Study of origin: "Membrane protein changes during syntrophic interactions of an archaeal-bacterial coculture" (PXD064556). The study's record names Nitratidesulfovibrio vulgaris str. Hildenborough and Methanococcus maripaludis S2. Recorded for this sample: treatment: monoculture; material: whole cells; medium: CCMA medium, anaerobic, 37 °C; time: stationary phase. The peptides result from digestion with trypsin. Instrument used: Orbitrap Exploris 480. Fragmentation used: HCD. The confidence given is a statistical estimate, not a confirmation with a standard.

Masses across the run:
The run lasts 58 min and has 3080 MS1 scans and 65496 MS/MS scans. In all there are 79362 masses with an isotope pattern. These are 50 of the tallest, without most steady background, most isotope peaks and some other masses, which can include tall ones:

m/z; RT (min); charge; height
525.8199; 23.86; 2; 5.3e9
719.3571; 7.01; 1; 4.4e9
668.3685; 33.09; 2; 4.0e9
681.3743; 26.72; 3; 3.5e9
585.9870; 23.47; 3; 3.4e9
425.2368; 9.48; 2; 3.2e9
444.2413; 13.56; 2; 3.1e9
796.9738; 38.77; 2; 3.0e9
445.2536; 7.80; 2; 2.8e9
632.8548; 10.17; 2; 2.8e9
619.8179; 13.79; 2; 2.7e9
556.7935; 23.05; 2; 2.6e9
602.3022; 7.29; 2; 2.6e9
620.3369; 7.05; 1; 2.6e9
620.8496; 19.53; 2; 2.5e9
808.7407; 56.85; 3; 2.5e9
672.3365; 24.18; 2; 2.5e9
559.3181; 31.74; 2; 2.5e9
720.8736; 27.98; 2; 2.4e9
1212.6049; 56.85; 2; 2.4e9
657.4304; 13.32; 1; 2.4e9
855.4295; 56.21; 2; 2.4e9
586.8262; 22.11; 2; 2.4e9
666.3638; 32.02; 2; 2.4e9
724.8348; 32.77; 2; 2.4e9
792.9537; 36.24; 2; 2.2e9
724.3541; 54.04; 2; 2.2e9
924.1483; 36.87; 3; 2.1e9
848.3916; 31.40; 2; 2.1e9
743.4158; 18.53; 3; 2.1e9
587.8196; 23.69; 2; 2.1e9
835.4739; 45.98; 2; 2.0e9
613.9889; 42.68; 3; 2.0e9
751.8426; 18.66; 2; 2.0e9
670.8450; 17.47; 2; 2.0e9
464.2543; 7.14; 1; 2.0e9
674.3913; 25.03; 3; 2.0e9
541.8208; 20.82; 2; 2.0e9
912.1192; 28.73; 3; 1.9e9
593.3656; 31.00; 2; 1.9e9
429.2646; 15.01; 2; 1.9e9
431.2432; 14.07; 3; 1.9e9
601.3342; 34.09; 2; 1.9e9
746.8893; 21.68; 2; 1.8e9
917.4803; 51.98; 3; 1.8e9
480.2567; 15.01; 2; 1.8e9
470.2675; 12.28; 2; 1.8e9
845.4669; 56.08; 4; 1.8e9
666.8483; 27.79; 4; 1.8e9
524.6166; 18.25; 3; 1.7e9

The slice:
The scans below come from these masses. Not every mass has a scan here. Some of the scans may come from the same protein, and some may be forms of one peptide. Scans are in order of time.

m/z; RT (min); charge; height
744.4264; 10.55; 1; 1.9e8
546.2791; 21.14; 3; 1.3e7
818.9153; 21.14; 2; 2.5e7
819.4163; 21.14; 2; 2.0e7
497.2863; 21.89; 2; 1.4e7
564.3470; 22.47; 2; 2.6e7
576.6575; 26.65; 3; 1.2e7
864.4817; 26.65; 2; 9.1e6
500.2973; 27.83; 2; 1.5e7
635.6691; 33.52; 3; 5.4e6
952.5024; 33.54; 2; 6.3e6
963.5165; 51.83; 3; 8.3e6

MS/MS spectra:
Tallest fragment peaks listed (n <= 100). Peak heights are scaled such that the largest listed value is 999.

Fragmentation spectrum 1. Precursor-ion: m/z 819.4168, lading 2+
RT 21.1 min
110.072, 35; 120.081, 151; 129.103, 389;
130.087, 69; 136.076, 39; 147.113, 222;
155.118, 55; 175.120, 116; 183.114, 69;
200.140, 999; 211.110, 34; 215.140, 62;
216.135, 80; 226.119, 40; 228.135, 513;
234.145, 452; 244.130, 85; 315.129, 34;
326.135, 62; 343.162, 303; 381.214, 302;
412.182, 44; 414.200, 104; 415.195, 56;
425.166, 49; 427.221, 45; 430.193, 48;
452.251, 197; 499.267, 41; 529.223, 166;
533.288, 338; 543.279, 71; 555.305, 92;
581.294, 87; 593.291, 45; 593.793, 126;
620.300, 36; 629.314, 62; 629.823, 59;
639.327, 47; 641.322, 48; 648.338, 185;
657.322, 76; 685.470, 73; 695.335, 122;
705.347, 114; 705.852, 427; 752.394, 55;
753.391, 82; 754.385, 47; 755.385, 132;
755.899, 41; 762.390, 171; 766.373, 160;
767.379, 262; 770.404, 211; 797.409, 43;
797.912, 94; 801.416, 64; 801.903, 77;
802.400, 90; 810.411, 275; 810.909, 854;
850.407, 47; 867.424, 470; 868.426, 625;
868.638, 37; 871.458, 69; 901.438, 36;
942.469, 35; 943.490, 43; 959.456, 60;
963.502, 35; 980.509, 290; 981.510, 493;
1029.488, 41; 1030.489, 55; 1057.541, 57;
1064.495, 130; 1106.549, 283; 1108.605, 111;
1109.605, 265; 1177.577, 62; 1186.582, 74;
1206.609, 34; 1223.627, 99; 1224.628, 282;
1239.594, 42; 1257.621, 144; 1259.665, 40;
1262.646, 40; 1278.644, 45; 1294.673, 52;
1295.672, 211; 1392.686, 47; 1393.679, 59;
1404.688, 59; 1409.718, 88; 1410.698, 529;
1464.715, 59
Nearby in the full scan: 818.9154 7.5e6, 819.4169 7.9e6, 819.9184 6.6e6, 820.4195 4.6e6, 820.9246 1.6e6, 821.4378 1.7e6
Putative IDs:
1. NIDADKITANEAFSK at M+1 (confidence 0.99)
Fragment matches: 200.140 [a(2)], 810.909 [precursor-NH3++ isotope], 868.426 [y(8) isotope], 228.135 [b(2)], 981.510 [y(9) isotope], 867.424 [y(8)], 234.145 [y(2)], 705.852 [y(13)++ isotope], 129.103 [y(1)-H2O], 343.162 [b(3)], 381.214 [y(3)], 980.509 [y(9)], 1224.628 [y(11) isotope], 810.411 [precursor-NH3++], 1109.605 [y(10) isotope], 767.379 [y(7) isotope], 147.113 [y(1)], 770.404 [b(7)], 1295.672 [y(12) isotope], 452.251 [y(4)], 529.223 [b(5)], 766.373 [y(7)], 120.081 [immonium F], 593.793 [b(11)++ isotope], 695.335 [y(6)], 705.347 [y(13)++], 1108.605 [y(10)], 414.200 [b(4)], 1223.627 [y(11)], 581.294 [y(5)], 244.130 [int(DK)], 753.391 [b(7)-H2O isotope], 216.135 [y(2)-H2O], 657.322 [b(6)], 130.087 [y(1)-NH3], 871.458 [b(8)], 215.140 [int(IT)], 326.135 [b(3)-NH3], 1393.679 [y(13)-NH3 isotope], 752.394 [b(7)-H2O], 1294.673 [y(12)], 430.193 [int(DADK)], 850.407 [y(8)-NH3], 639.327 [y(12)-NH3++], 1392.686 [y(13)-NH3], 593.291 [b(11)++], 427.221 [b(8)-H2O++], 1239.594 [b(12)-NH3], 620.300 [b(12)-NH3++], 1206.609 [y(11)-NH3], 315.129 [int(ANE)], 211.110 [b(2)-NH3]

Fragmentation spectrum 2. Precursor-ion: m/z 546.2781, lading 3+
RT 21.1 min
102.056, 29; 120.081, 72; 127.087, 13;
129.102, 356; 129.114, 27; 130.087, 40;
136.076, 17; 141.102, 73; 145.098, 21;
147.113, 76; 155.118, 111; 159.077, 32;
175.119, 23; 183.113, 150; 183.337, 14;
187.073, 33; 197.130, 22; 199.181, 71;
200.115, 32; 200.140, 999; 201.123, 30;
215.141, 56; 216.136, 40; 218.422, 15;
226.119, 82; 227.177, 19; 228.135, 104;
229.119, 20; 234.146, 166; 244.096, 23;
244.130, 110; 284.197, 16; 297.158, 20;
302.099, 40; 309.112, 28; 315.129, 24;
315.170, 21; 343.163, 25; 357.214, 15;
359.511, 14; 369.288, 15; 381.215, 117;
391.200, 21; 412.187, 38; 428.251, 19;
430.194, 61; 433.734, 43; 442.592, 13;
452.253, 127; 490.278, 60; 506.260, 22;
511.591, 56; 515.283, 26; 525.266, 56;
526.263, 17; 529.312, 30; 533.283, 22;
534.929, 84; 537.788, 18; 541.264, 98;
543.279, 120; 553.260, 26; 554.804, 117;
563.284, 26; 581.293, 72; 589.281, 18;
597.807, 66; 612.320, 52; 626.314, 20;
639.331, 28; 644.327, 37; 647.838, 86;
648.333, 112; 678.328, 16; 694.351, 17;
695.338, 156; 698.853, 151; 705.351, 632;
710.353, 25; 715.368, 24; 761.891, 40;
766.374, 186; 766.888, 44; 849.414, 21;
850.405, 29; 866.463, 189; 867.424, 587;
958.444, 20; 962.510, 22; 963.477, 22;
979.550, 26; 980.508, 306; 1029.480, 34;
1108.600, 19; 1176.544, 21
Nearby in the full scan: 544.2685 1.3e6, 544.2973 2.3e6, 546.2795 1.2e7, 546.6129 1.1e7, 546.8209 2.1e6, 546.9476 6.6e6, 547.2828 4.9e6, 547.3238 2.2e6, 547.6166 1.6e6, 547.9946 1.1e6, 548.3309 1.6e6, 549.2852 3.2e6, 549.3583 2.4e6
Putative IDs:
1. NIDADKITANEAFSK (confidence 0.99)
Fragment matches: 200.140 [a(2)], 705.351 [y(13)++], 867.424 [y(8)], 129.102 [y(1)-H2O], 980.508 [y(9)], 766.374 [y(7)], 234.146 [y(2)], 695.338 [y(6)], 452.253 [y(4)], 381.215 [y(3)], 554.804 [y(10)++], 244.130 [int(DK)], 228.135 [b(2)], 647.838 [y(12)++], 147.113 [y(1)], 120.081 [immonium F], 581.293 [y(5)], 430.194 [int(DADK)], 215.141 [int(IT)], 612.320 [y(11)++], 216.136 [y(2)-H2O], 130.087 [y(1)-NH3], 302.099 [int(DAD)], 761.891 [y(14)++], 187.073 [int(DA)], 159.077 [int(DA-CO)], 201.123 [int(ID-CO)], 850.405 [y(8)-NH3], 102.056 [immonium E], 639.331 [y(12)-NH3++], 563.284 [y(5)-H2O], 343.163 [b(3)], 315.129 [int(ANE)], 244.096 [int(NE)], 197.130 [int(IT-H2O)], 963.477 [y(9)-NH3], 315.170 [a(3)], 849.414 [y(8)-H2O], 229.119 [int(ID)], 428.251 [int(ADKI)], 1108.600 [y(10)], 357.214 [int(DKI)]

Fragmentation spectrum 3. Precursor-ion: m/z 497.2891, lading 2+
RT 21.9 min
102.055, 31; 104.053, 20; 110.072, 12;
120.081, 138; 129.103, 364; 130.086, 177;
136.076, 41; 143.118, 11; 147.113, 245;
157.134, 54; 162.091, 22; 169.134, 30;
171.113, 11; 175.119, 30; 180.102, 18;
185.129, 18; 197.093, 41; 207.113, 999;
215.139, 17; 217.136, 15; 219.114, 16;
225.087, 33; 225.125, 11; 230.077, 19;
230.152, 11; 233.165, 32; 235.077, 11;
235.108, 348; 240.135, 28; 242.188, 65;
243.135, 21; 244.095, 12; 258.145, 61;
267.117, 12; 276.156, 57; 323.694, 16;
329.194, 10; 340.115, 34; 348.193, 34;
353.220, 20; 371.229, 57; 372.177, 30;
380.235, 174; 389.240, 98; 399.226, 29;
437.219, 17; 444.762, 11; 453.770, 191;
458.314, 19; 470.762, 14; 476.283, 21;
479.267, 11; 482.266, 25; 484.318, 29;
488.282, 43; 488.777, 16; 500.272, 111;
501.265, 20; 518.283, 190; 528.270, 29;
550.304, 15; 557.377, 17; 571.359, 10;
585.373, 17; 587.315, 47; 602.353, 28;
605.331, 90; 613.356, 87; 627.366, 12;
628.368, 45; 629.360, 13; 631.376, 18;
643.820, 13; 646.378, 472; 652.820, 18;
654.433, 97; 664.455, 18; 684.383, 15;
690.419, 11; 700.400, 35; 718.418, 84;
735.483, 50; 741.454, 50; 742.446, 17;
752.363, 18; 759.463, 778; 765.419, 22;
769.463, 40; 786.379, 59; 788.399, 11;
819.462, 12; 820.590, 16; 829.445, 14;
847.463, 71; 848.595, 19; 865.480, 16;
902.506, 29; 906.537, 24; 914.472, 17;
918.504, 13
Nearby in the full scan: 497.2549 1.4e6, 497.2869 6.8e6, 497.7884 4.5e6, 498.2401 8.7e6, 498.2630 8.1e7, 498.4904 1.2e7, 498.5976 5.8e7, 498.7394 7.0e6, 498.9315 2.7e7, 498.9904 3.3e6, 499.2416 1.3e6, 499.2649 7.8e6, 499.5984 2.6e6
Putative IDs:
1. SFLKELEK (confidence 0.99)
Fragment matches: 207.113 [a(2)], 759.463 [y(6)], 646.378 [y(5)], 129.103 [y(1)-H2O], 235.108 [b(2)], 147.113 [y(1)], 453.770 [y(7)++], 518.283 [y(4)], 130.086 [y(1)-NH3], 380.235 [y(6)++], 120.081 [immonium F], 500.272 [y(4)-H2O], 389.240 [y(3)], 605.331 [b(5)], 718.418 [b(6)], 847.463 [b(7)], 242.188 [int(LK)], 258.145 [y(2)-H2O], 371.229 [y(3)-H2O], 276.156 [y(2)], 741.454 [y(6)-H2O], 587.315 [b(5)-H2O], 628.368 [y(5)-H2O], 488.282 [precursor-H2O++], 700.400 [b(6)-H2O], 348.193 [b(3)], 102.055 [immonium E], 372.177 [int(ELE)], 484.318 [int(LKEL)], 906.537 [y(7)], 243.135 [int(EL)], 476.283 [b(4)], 215.139 [int(EL-CO)], 323.694 [y(5)++], 488.777 [precursor-NH3++], 829.445 [b(7)-H2O], 819.462 [a(7)], 444.762 [y(7)-H2O++], 690.419 [a(6)], 225.125 [int(EL-H2O)]

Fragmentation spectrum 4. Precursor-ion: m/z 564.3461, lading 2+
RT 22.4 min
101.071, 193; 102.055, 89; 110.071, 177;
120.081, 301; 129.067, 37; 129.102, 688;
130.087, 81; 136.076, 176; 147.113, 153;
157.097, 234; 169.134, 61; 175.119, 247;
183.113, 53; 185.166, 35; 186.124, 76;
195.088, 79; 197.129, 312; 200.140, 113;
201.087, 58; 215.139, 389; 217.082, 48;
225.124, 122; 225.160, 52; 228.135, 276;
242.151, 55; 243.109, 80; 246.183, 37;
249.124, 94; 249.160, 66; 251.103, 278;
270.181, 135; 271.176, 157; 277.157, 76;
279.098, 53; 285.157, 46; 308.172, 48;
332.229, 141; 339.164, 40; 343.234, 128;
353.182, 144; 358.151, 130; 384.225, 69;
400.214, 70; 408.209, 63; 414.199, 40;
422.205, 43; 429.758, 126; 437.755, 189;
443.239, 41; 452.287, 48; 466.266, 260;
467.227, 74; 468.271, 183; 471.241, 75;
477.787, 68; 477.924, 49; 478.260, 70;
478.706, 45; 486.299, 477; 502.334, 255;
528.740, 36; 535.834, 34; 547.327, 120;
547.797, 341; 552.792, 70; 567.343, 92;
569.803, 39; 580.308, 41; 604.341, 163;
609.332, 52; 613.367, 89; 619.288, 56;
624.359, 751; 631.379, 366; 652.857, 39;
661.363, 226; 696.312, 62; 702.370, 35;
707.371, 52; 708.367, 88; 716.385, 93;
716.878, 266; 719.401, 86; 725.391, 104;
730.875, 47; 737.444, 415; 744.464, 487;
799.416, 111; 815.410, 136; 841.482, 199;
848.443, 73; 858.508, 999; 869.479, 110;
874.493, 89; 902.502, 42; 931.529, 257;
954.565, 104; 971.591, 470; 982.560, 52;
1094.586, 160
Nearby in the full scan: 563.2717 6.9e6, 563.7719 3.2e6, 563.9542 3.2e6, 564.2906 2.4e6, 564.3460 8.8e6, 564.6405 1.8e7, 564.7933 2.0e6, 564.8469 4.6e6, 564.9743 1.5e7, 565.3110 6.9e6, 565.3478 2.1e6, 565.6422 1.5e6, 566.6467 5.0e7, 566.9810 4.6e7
Putative IDs:
1. GVINLEGIGKK (confidence 0.99)
Fragment matches: 858.508 [y(8)], 129.102 [a(2)], 744.464 [y(7)], 486.299 [y(9)++], 971.591 [y(9)], 631.379 [y(6)], 228.135 [int(GIG)], 502.334 [y(5)], 157.097 [b(2)], 841.482 [y(8)-NH3], 147.113 [y(1)], 332.229 [y(3)], 270.181 [b(3)], 429.758 [y(8)++], 954.565 [y(9)-NH3], 613.367 [y(6)-H2O], 102.055 [immonium E], 130.087 [y(1)-NH3], 384.225 [b(4)], 477.787 [y(9)-NH3++], 609.332 [b(6)-NH3], 414.199 [int(NLEG)], 535.834 [y(10)++]
Apparently also in the isolation window: ELQNLYGHIGVGHVR (3+), giving 175.119 [y(1)], 468.271 [y(4)], 624.359 [y(6)], 737.444 [y(7)], 931.529 [y(9)], 1094.586 [y(10)]

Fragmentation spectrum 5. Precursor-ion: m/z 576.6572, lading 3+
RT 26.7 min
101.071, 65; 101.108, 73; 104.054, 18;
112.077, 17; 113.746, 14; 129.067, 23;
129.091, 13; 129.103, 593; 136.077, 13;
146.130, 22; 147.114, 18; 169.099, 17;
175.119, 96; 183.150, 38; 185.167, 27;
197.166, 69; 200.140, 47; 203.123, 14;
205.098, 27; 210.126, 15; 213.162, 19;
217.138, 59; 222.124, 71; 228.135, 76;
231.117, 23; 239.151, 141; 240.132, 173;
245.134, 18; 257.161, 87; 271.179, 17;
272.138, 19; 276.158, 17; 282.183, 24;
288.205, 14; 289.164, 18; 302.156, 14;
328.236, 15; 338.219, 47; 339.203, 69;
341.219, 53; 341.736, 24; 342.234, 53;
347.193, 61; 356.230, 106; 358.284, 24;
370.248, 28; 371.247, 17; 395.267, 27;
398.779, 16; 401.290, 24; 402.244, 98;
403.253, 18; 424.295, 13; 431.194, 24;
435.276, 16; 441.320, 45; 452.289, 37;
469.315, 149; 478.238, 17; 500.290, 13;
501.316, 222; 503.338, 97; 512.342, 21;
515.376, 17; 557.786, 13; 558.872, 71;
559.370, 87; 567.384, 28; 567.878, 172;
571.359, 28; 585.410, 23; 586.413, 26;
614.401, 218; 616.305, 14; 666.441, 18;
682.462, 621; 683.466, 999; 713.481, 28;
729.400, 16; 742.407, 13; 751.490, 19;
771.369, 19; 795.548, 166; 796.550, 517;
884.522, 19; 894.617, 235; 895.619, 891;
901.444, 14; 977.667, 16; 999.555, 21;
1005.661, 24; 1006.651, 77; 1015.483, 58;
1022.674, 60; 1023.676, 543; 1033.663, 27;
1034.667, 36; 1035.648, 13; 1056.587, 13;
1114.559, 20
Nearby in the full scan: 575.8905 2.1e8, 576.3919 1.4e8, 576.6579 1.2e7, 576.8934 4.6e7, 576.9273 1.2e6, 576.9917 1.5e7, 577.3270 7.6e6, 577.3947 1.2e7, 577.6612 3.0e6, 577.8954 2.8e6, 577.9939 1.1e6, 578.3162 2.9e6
Putative IDs:
1. MIKENIDGNVLVLNR (confidence 0.90)
Fragment matches: 501.316 [y(4)], 614.401 [y(5)], 402.244 [y(3)], 175.119 [y(1)], 101.108 [immonium K], 217.138 [a(2)], 1015.483 [b(9)], 999.555 [y(9)], 1114.559 [b(10)], 884.522 [y(8)], 272.138 [y(2)-NH3], 289.164 [y(2)], 245.134 [b(2)], 104.054 [immonium M], 729.400 [b(6)], 901.444 [b(8)], 616.305 [b(5)], 557.786 [b(10)++], 500.290 [y(9)++], 742.407 [y(13)++]
Apparently also in the isolation window: KQVLPAIIIR (2+), giving 257.161 [b(2)], 288.205 [y(2)], 356.230 [b(3)], 401.290 [y(3)], 469.315 [b(4)], 585.410 [y(5)], 682.462 [y(6)], 795.548 [y(7)], 894.617 [y(8)], 1022.674 [y(9)]

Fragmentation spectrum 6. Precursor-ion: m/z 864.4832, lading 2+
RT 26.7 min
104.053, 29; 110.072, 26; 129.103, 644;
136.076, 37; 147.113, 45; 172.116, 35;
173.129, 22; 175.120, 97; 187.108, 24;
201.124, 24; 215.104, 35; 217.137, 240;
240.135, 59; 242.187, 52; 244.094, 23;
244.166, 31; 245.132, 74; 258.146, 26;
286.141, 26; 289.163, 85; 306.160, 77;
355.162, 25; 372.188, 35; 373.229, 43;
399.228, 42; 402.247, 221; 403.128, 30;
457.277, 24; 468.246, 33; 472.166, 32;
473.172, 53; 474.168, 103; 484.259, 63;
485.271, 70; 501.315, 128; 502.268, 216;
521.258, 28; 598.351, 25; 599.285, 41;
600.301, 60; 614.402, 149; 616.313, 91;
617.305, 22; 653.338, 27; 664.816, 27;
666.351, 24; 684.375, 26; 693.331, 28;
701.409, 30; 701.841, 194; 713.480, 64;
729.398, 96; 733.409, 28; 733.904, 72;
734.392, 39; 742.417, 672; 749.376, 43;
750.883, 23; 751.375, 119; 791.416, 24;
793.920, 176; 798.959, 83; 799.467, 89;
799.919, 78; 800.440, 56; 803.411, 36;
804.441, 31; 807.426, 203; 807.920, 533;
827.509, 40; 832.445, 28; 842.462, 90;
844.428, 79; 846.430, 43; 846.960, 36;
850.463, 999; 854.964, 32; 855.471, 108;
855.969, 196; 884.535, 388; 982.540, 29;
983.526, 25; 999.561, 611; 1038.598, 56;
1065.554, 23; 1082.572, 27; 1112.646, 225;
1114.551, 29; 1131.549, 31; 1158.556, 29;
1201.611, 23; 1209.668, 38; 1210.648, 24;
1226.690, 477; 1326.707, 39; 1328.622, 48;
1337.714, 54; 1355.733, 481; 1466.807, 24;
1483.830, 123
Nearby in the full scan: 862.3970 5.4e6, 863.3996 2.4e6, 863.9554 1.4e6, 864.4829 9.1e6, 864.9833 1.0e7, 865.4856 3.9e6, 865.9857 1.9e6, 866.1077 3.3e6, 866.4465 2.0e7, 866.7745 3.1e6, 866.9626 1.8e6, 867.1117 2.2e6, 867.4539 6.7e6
Same neutral mass as scan 5, in a different charge state and at about the same time. The peaks in common include that scan's y(1), y(2), y(3), y(4), y(5), y(8), y(9) and y(13)++.
Putative IDs:
1. MIKENIDGNVLVLNR (confidence 0.99)
Fragment matches: 742.417 [y(13)++], 999.561 [y(9)], 1355.733 [y(12)], 1226.690 [y(11)], 884.535 [y(8)], 217.137 [a(2)], 1112.646 [y(10)], 402.247 [y(3)], 502.268 [b(4)], 855.969 [precursor-NH3++], 614.402 [y(5)], 501.315 [y(4)], 1483.830 [y(13)], 855.471 [precursor-H2O++], 175.120 [y(1)], 729.398 [b(6)], 616.313 [b(5)], 799.467 [y(14)++ isotope], 289.163 [y(2)], 798.959 [y(14)++], 844.428 [b(7)], 245.132 [b(2)], 733.904 [y(13)-NH3++], 485.271 [int(IKEN)], 484.259 [b(4)-H2O], 240.135 [int(KE-H2O)], 1337.714 [y(12)-H2O], 242.187 [int(IK)], 373.229 [b(3)], 599.285 [b(5)-NH3], 827.509 [y(7)], 1326.707 [b(12)], 1209.668 [y(11)-NH3], 372.188 [int(KEN)], 104.053 [immonium M], 982.540 [y(9)-NH3], 1114.551 [b(10)], 733.409 [y(13)-H2O++], 258.146 [int(KE)], 286.141 [int(IDG)], 1466.807 [y(13)-NH3], 244.094 [int(EN)]

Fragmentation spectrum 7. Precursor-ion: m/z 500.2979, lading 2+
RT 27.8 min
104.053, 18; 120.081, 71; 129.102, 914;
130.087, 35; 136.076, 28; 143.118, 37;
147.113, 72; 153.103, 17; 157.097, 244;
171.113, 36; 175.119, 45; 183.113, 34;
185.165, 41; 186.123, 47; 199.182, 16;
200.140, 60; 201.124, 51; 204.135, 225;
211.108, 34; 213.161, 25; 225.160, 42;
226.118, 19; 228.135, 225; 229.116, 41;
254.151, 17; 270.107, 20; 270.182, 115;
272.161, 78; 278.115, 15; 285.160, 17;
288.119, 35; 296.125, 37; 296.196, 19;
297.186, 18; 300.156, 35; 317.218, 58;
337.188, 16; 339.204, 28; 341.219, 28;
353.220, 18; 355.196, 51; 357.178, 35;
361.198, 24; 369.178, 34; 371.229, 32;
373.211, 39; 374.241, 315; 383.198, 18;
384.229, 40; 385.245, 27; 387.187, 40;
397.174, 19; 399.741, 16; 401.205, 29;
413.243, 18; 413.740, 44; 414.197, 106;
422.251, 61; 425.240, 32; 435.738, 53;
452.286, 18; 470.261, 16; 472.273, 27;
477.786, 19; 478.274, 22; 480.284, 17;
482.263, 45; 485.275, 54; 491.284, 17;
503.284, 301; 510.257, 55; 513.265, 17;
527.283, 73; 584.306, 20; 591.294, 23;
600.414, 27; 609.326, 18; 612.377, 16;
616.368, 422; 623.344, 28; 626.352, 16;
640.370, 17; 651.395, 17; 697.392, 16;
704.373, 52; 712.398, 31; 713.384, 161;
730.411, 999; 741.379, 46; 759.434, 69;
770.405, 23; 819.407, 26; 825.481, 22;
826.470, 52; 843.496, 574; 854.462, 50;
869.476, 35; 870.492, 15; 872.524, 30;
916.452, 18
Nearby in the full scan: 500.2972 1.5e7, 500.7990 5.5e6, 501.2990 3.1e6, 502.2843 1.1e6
Compared with scan 4, the neutral mass is about 128.10 Da lighter. The peaks in common include that scan's b(2), b(3), b(4) and y(1). Shifted by that mass: that scan's y(3) to 204.135 (y(2) here), y(5) to 374.241 (y(4) here), y(6) to 503.284 (y(5) here), y(7) to 616.368 (y(6) here), y(8) to 730.411 (y(7) here).
Putative IDs:
1. GVINLEGIGK (confidence 0.99)
Fragment matches: 730.411 [y(7)], 129.102 [a(2)], 843.496 [y(8)], 616.368 [y(6)], 374.241 [y(4)], 503.284 [y(5)], 157.097 [b(2)], 228.135 [int(IN)], 204.135 [y(2)], 713.384 [y(7)-NH3], 270.182 [b(3)], 414.197 [int(NLEG)], 147.113 [y(1)], 422.251 [y(8)++], 200.140 [int(IN-CO)], 317.218 [y(3)], 485.275 [y(5)-H2O], 826.470 [y(8)-NH3], 186.123 [y(2)-H2O], 413.740 [y(8)-NH3++], 185.165 [int(VI-CO)], 384.229 [b(4)], 143.118 [int(GI-CO)], 171.113 [int(GI)], 300.156 [int(LEG)], 130.087 [y(1)-NH3], 357.178 [int(NLE)], 712.398 [y(7)-H2O], 341.219 [int(INL)], 213.161 [int(VI)], 825.481 [y(8)-H2O], 413.243 [y(8)-H2O++], 609.326 [b(6)-NH3], 480.284 [b(5)-NH3], 470.261 [int(INLE)], 626.352 [b(6)]

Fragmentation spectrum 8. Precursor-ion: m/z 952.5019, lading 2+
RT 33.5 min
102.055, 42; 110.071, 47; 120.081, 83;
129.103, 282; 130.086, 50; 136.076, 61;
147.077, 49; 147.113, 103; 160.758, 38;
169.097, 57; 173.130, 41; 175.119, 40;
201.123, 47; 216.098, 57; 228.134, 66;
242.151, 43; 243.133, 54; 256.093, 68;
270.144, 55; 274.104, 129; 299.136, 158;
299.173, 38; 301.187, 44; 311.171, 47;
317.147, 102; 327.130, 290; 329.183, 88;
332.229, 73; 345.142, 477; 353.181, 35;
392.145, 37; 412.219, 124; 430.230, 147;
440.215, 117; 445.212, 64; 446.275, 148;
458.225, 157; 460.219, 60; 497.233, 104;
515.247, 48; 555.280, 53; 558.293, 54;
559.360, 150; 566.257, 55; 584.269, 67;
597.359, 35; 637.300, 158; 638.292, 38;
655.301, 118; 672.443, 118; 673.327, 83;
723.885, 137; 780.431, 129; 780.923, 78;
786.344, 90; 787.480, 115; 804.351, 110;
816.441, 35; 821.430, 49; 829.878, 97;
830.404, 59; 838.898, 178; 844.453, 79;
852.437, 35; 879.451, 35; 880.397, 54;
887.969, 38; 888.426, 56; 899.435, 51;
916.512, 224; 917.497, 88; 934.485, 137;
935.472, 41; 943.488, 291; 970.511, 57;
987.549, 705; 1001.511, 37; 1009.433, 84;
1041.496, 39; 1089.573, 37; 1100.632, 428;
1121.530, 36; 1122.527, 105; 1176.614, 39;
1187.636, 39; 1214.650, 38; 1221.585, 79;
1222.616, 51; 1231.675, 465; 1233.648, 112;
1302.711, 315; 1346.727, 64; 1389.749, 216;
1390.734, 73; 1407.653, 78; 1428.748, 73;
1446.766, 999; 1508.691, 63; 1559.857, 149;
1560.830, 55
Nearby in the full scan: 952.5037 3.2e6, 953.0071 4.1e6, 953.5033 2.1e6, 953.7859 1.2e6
Putative IDs:
1. ESGAIGSAMIAEDILNGKK (confidence 0.99)
Fragment matches: 1446.766 [y(14)], 987.549 [y(9)], 345.142 [b(4)], 1231.675 [y(11)], 1100.632 [y(10)], 1302.711 [y(12)], 943.488 [precursor-H2O++], 327.130 [b(4)-H2O], 129.103 [y(1)-H2O], 916.512 [y(8)], 1389.749 [y(13)], 458.225 [b(5)], 559.360 [y(5)], 1559.857 [y(15)], 446.275 [y(4)], 430.230 [a(5)], 723.885 [y(14)++], 274.104 [b(3)], 780.431 [y(15)++], 655.301 [b(8)-H2O], 672.443 [y(6)], 440.215 [b(5)-H2O], 787.480 [y(7)], 804.351 [b(9)], 497.233 [b(6)-H2O], 147.113 [y(1)], 317.147 [a(4)], 786.344 [b(9)-H2O], 329.183 [int(SGAI)], 673.327 [b(8)], 844.453 [y(17)++], 1428.748 [y(14)-H2O], 332.229 [y(3)], 256.093 [b(3)-H2O], 584.269 [b(7)-H2O], 228.134 [int(LN)], 445.212 [int(MIAE)], 970.511 [y(9)-NH3], 216.098 [int(SGA)], 899.435 [b(10)-H2O], 130.086 [y(1)-NH3], 515.247 [b(6)], 242.151 [int(GAI)], 102.055 [a(1)], 299.173 [int(GAIG)], 1214.650 [y(11)-NH3], 887.969 [y(18)++], 879.451 [b(18)++]

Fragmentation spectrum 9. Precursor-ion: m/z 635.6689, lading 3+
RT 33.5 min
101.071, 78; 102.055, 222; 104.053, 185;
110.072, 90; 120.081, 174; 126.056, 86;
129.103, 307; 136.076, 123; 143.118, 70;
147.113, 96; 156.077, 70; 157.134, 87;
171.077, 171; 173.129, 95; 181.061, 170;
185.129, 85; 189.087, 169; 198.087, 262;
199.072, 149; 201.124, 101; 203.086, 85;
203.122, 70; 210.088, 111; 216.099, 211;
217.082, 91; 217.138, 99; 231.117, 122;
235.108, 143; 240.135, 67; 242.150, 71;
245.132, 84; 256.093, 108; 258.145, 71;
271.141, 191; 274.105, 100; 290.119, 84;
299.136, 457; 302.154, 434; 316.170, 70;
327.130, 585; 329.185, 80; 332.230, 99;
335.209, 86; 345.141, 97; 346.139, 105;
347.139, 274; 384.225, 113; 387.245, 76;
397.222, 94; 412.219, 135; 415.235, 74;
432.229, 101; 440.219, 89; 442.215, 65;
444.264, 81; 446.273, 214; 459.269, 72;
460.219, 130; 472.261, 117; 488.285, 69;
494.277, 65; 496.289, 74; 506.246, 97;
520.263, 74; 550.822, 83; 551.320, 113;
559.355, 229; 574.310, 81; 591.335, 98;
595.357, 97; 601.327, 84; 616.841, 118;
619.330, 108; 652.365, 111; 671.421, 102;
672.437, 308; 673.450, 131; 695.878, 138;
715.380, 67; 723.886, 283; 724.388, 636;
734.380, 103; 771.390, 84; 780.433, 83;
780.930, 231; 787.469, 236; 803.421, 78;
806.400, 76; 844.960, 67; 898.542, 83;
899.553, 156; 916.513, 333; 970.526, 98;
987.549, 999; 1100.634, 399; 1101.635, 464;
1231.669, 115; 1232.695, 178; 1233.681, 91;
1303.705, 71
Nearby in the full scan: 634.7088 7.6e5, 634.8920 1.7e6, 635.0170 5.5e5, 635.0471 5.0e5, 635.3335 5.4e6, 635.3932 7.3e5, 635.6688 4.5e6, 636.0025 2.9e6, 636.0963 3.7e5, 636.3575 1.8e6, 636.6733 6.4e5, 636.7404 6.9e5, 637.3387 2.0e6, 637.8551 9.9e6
Putative IDs:
1. ESGAIGSAMIAEDILNGKK at M+1 (confidence 0.99)
Fragment matches: 987.549 [y(9)], 724.388 [y(14)++ isotope], 327.130 [b(4)-H2O], 1101.635 [y(10) isotope], 1100.634 [y(10)], 916.513 [y(8)], 672.437 [y(6)], 129.103 [y(1)-H2O], 723.886 [y(14)++], 347.139 [int(GSAM)], 198.087 [int(SGA-H2O)], 787.469 [y(7)], 780.930 [y(15)++ isotope], 559.355 [y(5)], 102.055 [a(1)], 446.273 [y(4)], 216.099 [int(SGA)], 104.053 [immonium M], 189.087 [a(2)], 199.072 [b(2)-H2O], 1231.669 [y(11)], 551.320 [y(10)++ isotope], 256.093 [b(3)-H2O], 274.105 [b(3)], 332.230 [y(3)], 970.526 [y(9)-NH3], 345.141 [b(4)], 147.113 [y(1)], 217.082 [b(2)], 440.219 [b(5)-H2O], 290.119 [int(SAM)], 550.822 [y(10)++], 780.433 [y(15)++], 329.185 [int(SGAI)], 242.150 [int(GAI)], 258.145 [int(IGS)], 316.170 [int(AMI)], 715.380 [y(14)-NH3++], 240.135 [int(IGS-H2O)], 494.277 [y(9)++]

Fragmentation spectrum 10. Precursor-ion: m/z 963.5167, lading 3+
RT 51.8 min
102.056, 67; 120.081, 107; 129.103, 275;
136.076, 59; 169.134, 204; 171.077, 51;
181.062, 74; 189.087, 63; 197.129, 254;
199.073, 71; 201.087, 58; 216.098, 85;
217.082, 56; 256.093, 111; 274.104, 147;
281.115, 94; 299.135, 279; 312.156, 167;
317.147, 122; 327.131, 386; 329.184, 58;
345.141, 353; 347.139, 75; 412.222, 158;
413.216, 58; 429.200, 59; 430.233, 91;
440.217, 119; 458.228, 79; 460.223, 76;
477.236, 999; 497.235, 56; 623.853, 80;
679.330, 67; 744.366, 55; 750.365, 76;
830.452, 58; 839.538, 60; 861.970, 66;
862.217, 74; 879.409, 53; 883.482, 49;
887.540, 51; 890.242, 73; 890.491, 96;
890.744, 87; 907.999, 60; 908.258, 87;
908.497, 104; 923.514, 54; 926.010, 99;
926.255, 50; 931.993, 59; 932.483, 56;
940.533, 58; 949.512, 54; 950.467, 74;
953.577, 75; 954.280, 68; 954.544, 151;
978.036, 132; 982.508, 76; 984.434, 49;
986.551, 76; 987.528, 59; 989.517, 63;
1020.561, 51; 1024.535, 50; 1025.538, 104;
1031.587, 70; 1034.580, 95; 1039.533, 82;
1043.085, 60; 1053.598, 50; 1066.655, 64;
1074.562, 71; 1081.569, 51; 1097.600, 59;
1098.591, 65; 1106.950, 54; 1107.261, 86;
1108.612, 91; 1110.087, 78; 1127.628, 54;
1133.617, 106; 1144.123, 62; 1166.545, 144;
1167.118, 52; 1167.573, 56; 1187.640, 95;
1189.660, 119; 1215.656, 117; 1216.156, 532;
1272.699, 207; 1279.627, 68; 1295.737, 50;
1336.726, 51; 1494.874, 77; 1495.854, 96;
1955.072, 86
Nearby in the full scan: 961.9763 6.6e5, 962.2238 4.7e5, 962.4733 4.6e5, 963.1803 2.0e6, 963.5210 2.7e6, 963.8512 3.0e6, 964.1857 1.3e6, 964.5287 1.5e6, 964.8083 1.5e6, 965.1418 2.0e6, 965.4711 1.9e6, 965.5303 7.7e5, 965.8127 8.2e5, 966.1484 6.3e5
Compared with scan 8, the neutral mass is about 984.54 Da heavier. Shared peaks include scan 8's b(3), b(4) and b(5). Shifted by that mass, divided by the ion's charge: that scan's y(14)++ to 1216.156 (y(23)++ here), y(15)++ to 1272.699 (y(24)++ here), y(17)++ to 1336.726 (y(26)++ here).
Putative IDs:
1. ESGAIGSAMIAEDILN[+0.9840]GKKEILGIPVDF (confidence 0.75)
Fragment matches: 477.236 [y(4)], 1216.156 [y(23)++], 327.131 [b(4)-H2O], 345.141 [b(4)], 1272.699 [y(24)++], 312.156 [int(PVD)], 274.104 [b(3)], 978.036 [y(18)-NH3++], 317.147 [a(4)], 440.217 [b(5)-H2O], 256.093 [b(3)-H2O], 120.081 [immonium F], 1034.580 [y(19)-NH3++], 1187.640 [y(22)++], 281.115 [y(2)], 430.233 [a(5)], 1108.612 [y(20)++], 1955.072 [y(18)-NH3], 216.098 [int(SGA)], 458.228 [b(5)], 986.551 [y(18)++], 347.139 [int(GSAM)], 199.073 [b(2)-H2O], 102.056 [a(1)], 189.087 [a(2)], 1144.123 [y(21)++], 1043.085 [y(19)++], 429.200 [int(IAED)], 329.184 [int(SGAI)], 217.082 [b(2)], 497.235 [b(6)-H2O], 1336.726 [y(26)++]

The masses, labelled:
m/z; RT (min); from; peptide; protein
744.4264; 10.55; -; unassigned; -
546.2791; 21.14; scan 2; NIDADKITANEAFSK; MMP0642
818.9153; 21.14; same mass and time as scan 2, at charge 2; NIDADKITANEAFSK; MMP0642
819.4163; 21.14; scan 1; NIDADKITANEAFSK at M+1; MMP0642
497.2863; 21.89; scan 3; SFLKELEK; MMP0642 (or a close relative)
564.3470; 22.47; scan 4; GVINLEGIGKK; MMP0642 (or a close relative)
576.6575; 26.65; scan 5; MIKENIDGNVLVLNR; MMP0642
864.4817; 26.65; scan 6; MIKENIDGNVLVLNR; MMP0642
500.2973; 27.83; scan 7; GVINLEGIGK; MMP0642 (or a close relative)
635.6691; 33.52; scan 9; ESGAIGSAMIAEDILNGKK at M+1; MMP0642
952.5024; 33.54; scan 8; ESGAIGSAMIAEDILNGKK; MMP0642
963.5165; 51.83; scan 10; ESGAIGSAMIAEDILN[+0.9840]GKKEILGIPVDF (uncertain); MMP0642, if the peptide is right

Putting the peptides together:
- Scans 1, 2, 3, 4, 5, 6, 7, 8 and 9: 6 peptides of UPF0285 protein MMP0642 (MMP0642, Q6LZI6). These scans cover residues 38-45, 78-88, 195-209 and 283-316 of its 325 residues. 3 of the peptides could also come from a close relative. Scan 10 may belong here too.